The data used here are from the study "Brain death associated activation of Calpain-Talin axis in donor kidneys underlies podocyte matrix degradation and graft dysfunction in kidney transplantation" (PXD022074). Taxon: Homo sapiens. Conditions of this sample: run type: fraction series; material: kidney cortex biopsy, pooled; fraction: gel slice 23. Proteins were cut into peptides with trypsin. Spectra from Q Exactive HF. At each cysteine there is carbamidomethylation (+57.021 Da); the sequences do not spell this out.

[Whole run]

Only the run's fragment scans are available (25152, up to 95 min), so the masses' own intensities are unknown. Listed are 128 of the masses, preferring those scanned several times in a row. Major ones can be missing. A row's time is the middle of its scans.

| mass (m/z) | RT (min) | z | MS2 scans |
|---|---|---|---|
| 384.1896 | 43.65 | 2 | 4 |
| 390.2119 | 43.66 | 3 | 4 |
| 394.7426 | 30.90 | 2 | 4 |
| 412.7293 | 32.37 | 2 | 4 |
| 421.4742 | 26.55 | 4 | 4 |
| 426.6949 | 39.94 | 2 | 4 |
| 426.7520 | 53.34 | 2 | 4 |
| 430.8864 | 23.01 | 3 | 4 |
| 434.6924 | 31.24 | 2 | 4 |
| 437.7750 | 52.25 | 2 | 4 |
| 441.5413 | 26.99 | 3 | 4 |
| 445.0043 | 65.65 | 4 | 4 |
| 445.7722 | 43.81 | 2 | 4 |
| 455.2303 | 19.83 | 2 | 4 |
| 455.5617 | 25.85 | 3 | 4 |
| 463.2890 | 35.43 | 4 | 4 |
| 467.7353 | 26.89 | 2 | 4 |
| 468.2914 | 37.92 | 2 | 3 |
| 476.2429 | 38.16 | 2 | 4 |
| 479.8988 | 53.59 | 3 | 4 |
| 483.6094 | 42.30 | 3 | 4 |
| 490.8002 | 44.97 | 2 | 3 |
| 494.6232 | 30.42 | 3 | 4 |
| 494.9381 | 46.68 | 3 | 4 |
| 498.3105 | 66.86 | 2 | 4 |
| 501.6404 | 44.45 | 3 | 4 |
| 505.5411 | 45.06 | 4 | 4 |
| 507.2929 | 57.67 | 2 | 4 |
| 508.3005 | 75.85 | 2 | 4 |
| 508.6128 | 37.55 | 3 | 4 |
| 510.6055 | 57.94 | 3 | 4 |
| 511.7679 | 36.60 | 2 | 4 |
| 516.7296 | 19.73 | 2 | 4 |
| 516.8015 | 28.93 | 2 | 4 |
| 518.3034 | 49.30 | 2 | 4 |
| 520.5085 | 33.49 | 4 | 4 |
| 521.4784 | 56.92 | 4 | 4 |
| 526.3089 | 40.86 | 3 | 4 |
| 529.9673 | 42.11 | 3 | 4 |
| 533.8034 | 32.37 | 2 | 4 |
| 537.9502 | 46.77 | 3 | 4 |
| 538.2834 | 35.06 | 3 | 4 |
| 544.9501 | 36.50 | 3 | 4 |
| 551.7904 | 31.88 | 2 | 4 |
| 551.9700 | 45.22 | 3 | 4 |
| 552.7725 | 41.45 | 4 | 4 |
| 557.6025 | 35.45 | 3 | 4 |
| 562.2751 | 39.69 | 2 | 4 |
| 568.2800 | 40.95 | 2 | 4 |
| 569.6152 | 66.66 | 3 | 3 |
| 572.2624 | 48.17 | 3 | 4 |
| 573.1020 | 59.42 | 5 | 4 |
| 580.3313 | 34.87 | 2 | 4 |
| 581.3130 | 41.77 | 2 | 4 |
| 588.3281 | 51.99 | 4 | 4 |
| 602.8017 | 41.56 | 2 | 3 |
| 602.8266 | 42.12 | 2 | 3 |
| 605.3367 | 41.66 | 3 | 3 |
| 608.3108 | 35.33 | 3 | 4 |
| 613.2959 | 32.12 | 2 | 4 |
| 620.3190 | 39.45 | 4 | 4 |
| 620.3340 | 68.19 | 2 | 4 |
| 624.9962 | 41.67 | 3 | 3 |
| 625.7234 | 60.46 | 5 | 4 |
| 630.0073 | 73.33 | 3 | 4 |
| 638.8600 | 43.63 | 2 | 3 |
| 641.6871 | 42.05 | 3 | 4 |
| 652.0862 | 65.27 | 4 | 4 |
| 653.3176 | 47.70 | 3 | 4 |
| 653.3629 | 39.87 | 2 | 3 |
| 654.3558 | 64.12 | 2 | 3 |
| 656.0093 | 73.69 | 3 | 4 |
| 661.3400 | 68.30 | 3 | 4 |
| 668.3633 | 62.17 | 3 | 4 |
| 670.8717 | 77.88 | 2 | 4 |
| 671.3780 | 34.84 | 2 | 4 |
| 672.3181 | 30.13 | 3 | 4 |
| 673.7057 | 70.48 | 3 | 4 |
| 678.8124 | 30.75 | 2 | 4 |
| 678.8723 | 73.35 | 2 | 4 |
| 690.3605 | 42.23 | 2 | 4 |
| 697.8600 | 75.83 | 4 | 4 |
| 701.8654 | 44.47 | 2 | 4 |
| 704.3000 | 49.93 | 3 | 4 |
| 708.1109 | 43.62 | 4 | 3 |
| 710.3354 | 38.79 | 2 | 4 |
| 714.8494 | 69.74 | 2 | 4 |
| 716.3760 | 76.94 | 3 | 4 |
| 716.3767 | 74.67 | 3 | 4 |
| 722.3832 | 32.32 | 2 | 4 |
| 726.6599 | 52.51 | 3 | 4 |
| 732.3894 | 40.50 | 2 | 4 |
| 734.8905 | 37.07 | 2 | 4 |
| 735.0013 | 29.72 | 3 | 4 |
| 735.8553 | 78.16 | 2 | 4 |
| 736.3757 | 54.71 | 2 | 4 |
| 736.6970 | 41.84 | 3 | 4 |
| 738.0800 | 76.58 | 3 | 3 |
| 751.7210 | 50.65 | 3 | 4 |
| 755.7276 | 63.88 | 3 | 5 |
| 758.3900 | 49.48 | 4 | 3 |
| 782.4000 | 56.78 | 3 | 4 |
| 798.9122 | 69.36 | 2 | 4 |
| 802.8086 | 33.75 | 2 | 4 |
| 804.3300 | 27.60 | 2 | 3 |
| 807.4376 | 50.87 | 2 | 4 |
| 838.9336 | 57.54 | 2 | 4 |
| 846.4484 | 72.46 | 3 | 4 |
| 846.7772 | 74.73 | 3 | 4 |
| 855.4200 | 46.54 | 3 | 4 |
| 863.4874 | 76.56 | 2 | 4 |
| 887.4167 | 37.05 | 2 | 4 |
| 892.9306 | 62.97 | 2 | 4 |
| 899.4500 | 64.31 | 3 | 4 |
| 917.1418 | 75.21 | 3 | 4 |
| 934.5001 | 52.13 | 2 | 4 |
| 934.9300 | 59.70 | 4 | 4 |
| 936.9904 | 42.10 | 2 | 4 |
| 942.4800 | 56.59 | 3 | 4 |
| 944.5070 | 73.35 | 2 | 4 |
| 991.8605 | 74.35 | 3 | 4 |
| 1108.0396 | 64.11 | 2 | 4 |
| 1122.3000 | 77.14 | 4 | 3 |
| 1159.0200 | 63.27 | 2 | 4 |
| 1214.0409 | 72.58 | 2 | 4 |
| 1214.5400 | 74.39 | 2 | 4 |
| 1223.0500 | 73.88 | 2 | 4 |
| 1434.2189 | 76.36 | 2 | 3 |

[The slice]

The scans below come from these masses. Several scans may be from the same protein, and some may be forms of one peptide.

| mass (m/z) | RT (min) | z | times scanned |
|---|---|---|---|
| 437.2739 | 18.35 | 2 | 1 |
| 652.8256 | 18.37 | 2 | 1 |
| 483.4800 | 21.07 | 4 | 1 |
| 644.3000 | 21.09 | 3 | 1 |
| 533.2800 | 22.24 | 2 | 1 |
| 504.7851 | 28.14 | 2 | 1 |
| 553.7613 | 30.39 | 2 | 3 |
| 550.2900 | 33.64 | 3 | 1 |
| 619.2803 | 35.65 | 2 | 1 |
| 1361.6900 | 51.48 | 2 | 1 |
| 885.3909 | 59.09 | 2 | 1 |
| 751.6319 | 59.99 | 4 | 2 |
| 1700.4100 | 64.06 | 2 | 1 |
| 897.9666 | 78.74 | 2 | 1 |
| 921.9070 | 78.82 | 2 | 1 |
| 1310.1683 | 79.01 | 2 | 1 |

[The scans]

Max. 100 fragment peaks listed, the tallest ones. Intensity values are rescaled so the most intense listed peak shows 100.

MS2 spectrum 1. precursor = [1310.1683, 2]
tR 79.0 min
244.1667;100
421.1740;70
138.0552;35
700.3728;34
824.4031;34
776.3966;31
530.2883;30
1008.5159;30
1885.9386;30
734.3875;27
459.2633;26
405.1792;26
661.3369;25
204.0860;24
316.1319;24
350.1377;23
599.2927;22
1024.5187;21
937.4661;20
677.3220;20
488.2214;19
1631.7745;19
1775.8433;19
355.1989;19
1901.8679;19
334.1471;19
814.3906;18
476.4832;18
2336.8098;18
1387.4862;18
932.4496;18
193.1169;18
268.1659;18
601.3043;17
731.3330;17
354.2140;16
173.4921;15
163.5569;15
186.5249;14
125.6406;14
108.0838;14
Interpretation: TTM(+15.99)ALTVGGTIYCLIALYMASQPK, very likely, 90%
Annotated peaks:
- 244.1667: y2
- 421.1740: b4
- 824.4031: y7
- 530.2883: y5
- 1008.5159: y9
- 1885.9386: y17
- 734.3875: b7
- 459.2633: y4
- 661.3369: y6
- 350.1377: b3
- 937.4661: y8
- 355.1989: y3-NH3
- 354.2140: y3-H2O

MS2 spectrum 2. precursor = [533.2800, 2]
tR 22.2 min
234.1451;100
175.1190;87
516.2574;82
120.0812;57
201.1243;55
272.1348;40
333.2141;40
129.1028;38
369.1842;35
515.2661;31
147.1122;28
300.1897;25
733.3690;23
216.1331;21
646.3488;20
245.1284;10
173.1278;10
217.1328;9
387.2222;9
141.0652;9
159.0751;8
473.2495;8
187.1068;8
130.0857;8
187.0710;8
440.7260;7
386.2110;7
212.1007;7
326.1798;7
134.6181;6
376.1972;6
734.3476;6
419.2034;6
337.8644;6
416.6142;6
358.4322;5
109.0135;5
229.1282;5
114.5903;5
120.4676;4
Interpretation: not identified

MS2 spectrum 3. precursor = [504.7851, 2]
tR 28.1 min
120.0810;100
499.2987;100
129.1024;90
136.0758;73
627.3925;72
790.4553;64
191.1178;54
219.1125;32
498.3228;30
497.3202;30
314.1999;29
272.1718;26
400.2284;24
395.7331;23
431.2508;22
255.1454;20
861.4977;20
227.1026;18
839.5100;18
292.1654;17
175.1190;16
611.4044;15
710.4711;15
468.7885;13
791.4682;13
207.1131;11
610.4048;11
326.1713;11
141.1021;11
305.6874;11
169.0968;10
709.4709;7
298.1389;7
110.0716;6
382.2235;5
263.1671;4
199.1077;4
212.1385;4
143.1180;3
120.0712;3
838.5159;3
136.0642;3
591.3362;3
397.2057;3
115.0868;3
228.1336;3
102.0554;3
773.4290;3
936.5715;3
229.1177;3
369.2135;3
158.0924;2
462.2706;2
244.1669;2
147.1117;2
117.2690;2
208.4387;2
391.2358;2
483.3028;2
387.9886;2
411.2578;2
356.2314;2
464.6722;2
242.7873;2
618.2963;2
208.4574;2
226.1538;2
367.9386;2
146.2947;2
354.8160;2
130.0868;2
Interpretation: FAYKVQPR, near certain, 99%
Annotated peaks:
- 120.0810: imm(F)
- 499.2987: y4
- 136.0758: imm(Y)
- 627.3925: y5
- 790.4553: y6
- 191.1178: a2
- 219.1125: b2
- 314.1999: y5(2+)
- 272.1718: y2
- 400.2284: y3
- 395.7331: y6(2+)
- 431.2508: y7(2+)
- 255.1454: y2-NH3
- 861.4977: y7
- 292.1654: YK internal
- 175.1190: y1
- 305.6874: y5-NH3(2+)
- 591.3362: b5-H2O
- 228.1336: VQ internal
- 773.4290: y6-NH3
- 158.0924: y1-NH3
- 462.2706: AYKV internal
- 391.2358: YKV internal
- 356.2314: KVQ internal
Likely co-fragmented peptide: APEVLPKPR (2+), giving b2 169.0968, b3 298.1389, b4 397.2057, y4 497.3202, y5 610.4048, y6 709.4709, y7 838.5159

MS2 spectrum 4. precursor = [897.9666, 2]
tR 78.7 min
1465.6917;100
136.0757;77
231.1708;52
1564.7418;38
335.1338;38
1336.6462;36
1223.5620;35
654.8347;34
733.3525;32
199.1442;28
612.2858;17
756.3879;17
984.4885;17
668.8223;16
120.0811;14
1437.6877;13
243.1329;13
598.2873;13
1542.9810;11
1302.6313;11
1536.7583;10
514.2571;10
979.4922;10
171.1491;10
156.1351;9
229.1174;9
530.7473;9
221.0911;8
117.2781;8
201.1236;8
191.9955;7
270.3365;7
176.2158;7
Interpretation: YGNFDILRDELEVVL, near certain, 99%
Annotated peaks:
- 1465.6917: b12
- 136.0757: imm(Y)
- 231.1708: y2
- 1564.7418: b13
- 335.1338: b3
- 1336.6462: b11
- 1223.5620: b10
- 733.3525: b12(2+)
- 199.1442: VV internal
- 612.2858: b10(2+)
- 668.8223: b11(2+)
- 120.0811: imm(F)
- 1437.6877: a12
- 243.1329: EL internal
- 1536.7583: a13
- 514.2571: LRDE internal
- 979.4922: b8
- 171.1491: VV-CO internal
- 229.1174: DI internal
- 221.0911: b2
- 201.1236: DI-CO internal

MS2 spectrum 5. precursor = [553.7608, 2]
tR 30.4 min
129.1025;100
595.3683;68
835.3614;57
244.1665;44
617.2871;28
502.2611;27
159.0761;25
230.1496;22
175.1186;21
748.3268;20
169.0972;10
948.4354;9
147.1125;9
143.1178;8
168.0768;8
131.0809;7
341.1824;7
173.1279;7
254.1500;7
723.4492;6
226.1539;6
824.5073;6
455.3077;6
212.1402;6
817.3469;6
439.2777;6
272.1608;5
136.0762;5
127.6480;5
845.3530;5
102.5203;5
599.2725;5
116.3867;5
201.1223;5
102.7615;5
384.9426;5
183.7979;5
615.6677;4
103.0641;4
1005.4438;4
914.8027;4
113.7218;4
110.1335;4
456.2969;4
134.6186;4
Interpretation: TGLSMDGGGSPK, near certain, 99%
Annotated peaks:
- 129.1025: y1-H2O
- 835.3614: y9
- 244.1665: y2
- 617.2871: y7
- 502.2611: y6
- 159.0761: b2
- 748.3268: y8
- 948.4354: y10
- 147.1125: y1
- 131.0809: a2
- 341.1824: b4-H2O
- 173.1279: LS-CO internal
- 254.1500: b3-H2O
- 226.1539: y2-H2O
- 817.3469: y9-H2O
- 272.1608: b3
- 845.3530: b10-H2O
- 599.2725: y7-H2O
- 201.1223: LS internal

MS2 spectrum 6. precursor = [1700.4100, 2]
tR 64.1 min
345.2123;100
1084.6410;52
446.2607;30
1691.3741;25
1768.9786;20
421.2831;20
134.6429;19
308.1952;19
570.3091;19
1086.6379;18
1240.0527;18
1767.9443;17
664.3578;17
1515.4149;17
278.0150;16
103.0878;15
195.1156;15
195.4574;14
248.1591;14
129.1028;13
Interpretation: LAGAWASEAYSPQGLKPVVSTEAPPIIFATPTK isolated at M+2, toss-up, 60%
Annotated peaks:
- 345.2123: y3
- 1084.6410: y10
- 446.2607: y4
- 421.2831: PPII internal
- 308.1952: PPI internal
- 570.3091: b6
- 664.3578: y6
- 248.1591: y2
- 129.1028: y1-H2O

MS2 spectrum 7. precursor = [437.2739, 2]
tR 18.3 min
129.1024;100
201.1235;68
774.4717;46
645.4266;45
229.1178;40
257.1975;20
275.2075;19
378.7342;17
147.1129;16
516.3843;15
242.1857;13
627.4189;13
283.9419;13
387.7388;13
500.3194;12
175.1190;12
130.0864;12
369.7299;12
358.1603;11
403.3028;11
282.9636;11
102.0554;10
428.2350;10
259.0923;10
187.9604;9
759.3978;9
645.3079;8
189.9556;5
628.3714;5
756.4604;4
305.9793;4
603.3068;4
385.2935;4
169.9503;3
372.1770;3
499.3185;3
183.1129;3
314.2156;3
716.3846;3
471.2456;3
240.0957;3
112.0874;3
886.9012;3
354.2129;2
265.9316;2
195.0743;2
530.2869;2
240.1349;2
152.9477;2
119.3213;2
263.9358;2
Interpretation: VEELKKK, near certain, 99%
Annotated peaks:
- 129.1024: y1-H2O
- 201.1235: a2
- 774.4717: y6
- 645.4266: y5
- 229.1178: b2
- 257.1975: y2-H2O
- 275.2075: y2
- 378.7342: y6-H2O(2+)
- 147.1129: y1
- 516.3843: y4
- 242.1857: LK internal
- 627.4189: y5-H2O
- 387.7388: y6(2+)
- 130.0864: y1-NH3
- 358.1603: b3
- 403.3028: y3
- 102.0554: imm(E)
- 259.0923: EE internal
- 756.4604: y6-H2O
- 385.2935: y3-H2O
- 372.1770: EEL internal
- 314.2156: y5-H2O(2+)
- 471.2456: b4

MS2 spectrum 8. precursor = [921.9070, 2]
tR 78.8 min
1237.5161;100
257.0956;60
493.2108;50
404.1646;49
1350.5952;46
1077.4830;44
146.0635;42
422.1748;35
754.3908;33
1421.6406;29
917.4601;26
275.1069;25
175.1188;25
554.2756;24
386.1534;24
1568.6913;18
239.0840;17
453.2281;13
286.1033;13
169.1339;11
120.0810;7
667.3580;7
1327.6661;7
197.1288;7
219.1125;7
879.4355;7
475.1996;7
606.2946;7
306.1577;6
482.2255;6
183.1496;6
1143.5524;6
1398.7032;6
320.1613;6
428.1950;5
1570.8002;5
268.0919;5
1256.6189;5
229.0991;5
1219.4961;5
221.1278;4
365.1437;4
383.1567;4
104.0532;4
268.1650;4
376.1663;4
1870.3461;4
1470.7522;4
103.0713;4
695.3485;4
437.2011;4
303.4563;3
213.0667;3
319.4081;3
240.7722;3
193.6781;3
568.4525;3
Interpretation: (+26.02)-M(+15.99)TFALCCYSLTFMR, likely, 80%
Annotated peaks:
- 1237.5161: y9
- 257.0956: b2-H2O
- 493.2108: b4
- 404.1646: b3-H2O
- 1350.5952: y10
- 1077.4830: y8
- 146.0635: a1
- 422.1748: b3
- 754.3908: y6
- 1421.6406: y11
- 917.4601: y7
- 275.1069: b2
- 175.1188: y1
- 554.2756: y4
- 1568.6913: y12
- 453.2281: y3
- 120.0810: imm(F)
- 667.3580: y5
- 219.1125: FA internal
- 475.1996: b4-H2O
- 606.2946: b5
- 306.1577: y2
- 320.1613: TFA internal
- 1219.4961: y9-H2O
- 104.0532: imm(M)

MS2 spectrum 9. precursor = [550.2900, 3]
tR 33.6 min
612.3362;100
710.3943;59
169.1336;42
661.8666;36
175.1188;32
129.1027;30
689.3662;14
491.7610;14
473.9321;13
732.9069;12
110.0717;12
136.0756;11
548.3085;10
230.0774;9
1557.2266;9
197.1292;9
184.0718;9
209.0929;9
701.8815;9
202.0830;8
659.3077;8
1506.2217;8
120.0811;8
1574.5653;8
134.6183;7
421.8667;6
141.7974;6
Interpretation: NDPVGAIHNAESLRR, very likely, 90%
Annotated peaks:
- 612.3362: y11(2+)
- 710.3943: y13(2+)
- 169.1336: PV-CO internal
- 661.8666: y12(2+)
- 175.1188: y1
- 491.7610: y8(2+)
- 473.9321: y13(3+)
- 110.0717: imm(H)
- 548.3085: y9(2+)
- 230.0774: b2
- 197.1292: PV internal
- 701.8815: y13-NH3(2+)
- 202.0830: a2

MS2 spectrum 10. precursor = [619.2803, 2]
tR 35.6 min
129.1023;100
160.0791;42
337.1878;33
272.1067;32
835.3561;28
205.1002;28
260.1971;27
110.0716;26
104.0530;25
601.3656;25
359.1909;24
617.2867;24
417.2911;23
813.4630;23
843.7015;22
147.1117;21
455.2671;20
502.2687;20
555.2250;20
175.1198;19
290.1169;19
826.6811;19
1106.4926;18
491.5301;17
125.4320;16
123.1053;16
Against scan 5, this peptide measures about 131.04 Da heavier. Recurring here: that scan's y1, y6, y7 and y9. Moved by the same mass: scan 5's b2 to 290.1169 (b3 here).
Interpretation: MTGLSMDGGGSPK, near certain, 99%
Annotated peaks:
- 129.1023: y1-H2O
- 272.1067: b3-H2O
- 835.3561: y9
- 205.1002: a2
- 104.0530: imm(M)
- 359.1909: TGLS internal
- 617.2867: y7
- 147.1117: y1
- 502.2687: y6
- 290.1169: b3
- 1106.4926: y12

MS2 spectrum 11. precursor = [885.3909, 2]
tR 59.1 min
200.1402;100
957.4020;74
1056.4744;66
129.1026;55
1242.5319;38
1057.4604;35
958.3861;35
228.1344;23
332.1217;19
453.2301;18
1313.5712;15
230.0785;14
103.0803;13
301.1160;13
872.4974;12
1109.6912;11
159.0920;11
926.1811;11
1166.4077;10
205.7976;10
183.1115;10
Interpretation: unidentified

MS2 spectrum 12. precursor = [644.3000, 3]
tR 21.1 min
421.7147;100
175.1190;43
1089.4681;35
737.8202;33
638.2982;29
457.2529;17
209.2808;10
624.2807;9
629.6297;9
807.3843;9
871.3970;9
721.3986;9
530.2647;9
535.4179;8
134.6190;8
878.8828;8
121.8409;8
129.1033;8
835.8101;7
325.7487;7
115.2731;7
Interpretation: ATQRPPYCDGTHRSER, very likely, 90%
Annotated peaks:
- 421.7147: y7(2+)
- 175.1190: y1
- 1089.4681: b9
- 737.8202: y12(2+)
- 638.2982: precursor-H2O(3+)
- 457.2529: b4
- 624.2807: b11(2+)
- 871.3970: y14-NH3(2+)
- 530.2647: y4-NH3
- 878.8828: b15(2+)

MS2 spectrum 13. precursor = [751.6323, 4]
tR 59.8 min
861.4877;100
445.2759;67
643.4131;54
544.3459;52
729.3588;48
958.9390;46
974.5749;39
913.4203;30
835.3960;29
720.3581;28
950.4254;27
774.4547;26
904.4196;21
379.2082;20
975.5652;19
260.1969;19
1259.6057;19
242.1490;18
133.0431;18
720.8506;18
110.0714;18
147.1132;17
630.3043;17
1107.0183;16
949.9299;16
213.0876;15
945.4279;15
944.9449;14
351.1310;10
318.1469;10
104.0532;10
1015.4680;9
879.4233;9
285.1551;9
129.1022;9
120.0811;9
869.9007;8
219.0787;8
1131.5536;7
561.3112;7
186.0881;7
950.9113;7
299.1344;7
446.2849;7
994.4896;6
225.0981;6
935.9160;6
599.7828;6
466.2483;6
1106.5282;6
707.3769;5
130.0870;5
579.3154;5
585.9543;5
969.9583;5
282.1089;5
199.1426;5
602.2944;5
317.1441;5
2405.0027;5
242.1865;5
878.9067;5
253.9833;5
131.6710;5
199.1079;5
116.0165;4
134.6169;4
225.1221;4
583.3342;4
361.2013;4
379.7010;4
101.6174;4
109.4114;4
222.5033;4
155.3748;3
Interpretation: IQHSITAQDHQPTPDSCIISMVVGQLK, near certain, 99%
Annotated peaks:
- 861.4877: y8
- 445.2759: y4
- 643.4131: y6
- 544.3459: y5
- 729.3588: b13(2+)
- 958.9390: b17(2+)
- 974.5749: y9
- 835.3960: b15(2+)
- 720.3581: b13-H2O(2+)
- 950.4254: b17-NH3(2+)
- 774.4547: y7
- 379.2082: b3
- 260.1969: y2
- 1259.6057: b11
- 242.1490: b2
- 133.0431: imm(C(cam))
- 720.8506: b13-NH3(2+)
- 110.0714: imm(H)
- 147.1132: y1
- 630.3043: b11(2+)
- 1107.0183: b20-NH3(2+)
- 949.9299: b17-H2O(2+)
- 213.0876: PD internal
- 318.1469: SMV internal
- 104.0532: imm(M)
- 1015.4680: b18(2+)
- 285.1551: VGQ internal
- 129.1022: y1-H2O
- 869.9007: b16-H2O(2+)
- 219.0787: SM internal
- 1131.5536: b10
- 561.3112: b5-H2O
- 186.0881: GQ internal
- 994.4896: b9
- 225.0981: HS internal
- 466.2483: b4
- 1106.5282: b20-H2O(2+)
- 130.0870: y1-NH3
- 579.3154: b5
- 199.1426: VV internal
- 242.1865: y2-H2O
- 878.9067: b16(2+)
- 199.1079: PT internal
- 225.1221: b2-NH3
- 361.2013: b3-H2O

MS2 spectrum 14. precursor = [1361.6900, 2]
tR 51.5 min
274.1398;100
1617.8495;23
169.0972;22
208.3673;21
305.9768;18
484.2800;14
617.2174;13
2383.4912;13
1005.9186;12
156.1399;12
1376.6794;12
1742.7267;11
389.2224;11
Interpretation: FLQCAEQVQPPRSPATVEAQPLPAS isolated at M+1, toss-up, 60%
Annotated peaks:
- 274.1398: y3
- 1617.8495: y16
- 169.0972: PA internal
- 484.2800: y5
- 389.2224: b3

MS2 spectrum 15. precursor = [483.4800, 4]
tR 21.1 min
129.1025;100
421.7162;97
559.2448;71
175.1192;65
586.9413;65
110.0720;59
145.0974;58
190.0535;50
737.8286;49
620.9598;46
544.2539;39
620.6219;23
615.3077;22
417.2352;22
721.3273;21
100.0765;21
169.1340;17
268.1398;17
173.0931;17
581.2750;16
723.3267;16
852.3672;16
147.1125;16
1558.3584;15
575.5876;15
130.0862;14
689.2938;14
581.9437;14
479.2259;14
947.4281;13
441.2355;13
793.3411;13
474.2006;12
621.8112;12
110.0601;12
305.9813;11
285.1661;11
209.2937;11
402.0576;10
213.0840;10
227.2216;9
The same neutral mass as scan 12, at another charge and at about the same time. Recurring here: that scan's y1, y7(2+) and y12(2+).
Interpretation: ATQRPPYCDGTHRSER, near certain, 99%
Annotated peaks:
- 421.7162: y7(2+)
- 559.2448: y9(2+)
- 175.1192: y1
- 586.9413: y14(3+)
- 110.0720: imm(H)
- 145.0974: a2
- 737.8286: y12(2+)
- 620.9598: y15(3+) M+1
- 544.2539: y13(3+)
- 620.6219: y15(3+)
- 173.0931: b2
- 689.2938: y11(2+)
- 479.2259: y8(2+)
- 285.1661: QR internal

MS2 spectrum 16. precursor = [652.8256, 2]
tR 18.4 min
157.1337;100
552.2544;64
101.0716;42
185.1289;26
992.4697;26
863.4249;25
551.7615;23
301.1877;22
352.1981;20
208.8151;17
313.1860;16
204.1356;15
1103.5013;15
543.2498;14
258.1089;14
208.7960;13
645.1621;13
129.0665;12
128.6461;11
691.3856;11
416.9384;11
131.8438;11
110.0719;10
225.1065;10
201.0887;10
Interpretation: AIQESNDTNKGK, very likely, 90%
Annotated peaks:
- 157.1337: a2
- 552.2544: y10-NH3(2+)
- 101.0716: imm(Q)
- 185.1289: b2
- 992.4697: y9
- 863.4249: y8
- 551.7615: y10-H2O(2+)
- 313.1860: b3
- 204.1356: y2
- 1103.5013: y10-NH3
- 258.1089: QE internal

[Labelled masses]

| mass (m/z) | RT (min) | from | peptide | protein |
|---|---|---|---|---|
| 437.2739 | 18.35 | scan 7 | VEELKKK | DBI (or a close relative) |
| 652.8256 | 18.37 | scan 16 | AIQESNDTNKGK | C18orf32 |
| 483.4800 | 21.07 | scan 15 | ATQRPPYCDGTHRSER | CISD3 |
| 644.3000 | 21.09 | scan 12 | ATQRPPYCDGTHRSER | CISD3 |
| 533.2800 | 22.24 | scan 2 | unlabelled | - |
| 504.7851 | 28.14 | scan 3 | FAYKVQPR | MPC1 |
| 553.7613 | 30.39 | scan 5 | TGLSMDGGGSPK | FXYD2 |
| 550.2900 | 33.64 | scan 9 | NDPVGAIHNAESLRR | BCS1L |
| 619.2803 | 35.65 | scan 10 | MTGLSMDGGGSPK | FXYD2 |
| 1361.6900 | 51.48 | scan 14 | FLQCAEQVQPPRSPATVEAQPLPAS isolated at M+1 (uncertain) | CHCHD5, if the peptide is right |
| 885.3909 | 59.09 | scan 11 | unlabelled | - |
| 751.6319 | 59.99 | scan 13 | IQHSITAQDHQPTPDSCIISMVVGQLK | NUTF2 |
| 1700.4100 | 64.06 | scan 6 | LAGAWASEAYSPQGLKPVVSTEAPPIIFATPTK isolated at M+2 (uncertain) | COX7A2L, if the peptide is right |
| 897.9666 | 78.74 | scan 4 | YGNFDILRDELEVVL | MME |
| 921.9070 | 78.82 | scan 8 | (+26.02)-M(+15.99)TFALCCYSLTFMR (uncertain) | MPC1, if the peptide is right |
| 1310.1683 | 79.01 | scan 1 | TTM(+15.99)ALTVGGTIYCLIALYMASQPK | COX7A2L |

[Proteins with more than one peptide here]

- Scans 5 and 10: 2 peptides of Sodium/potassium-transporting ATPase subunit gamma (FXYD2, P54710). These scans cover residues 1-13 of its 66 residues.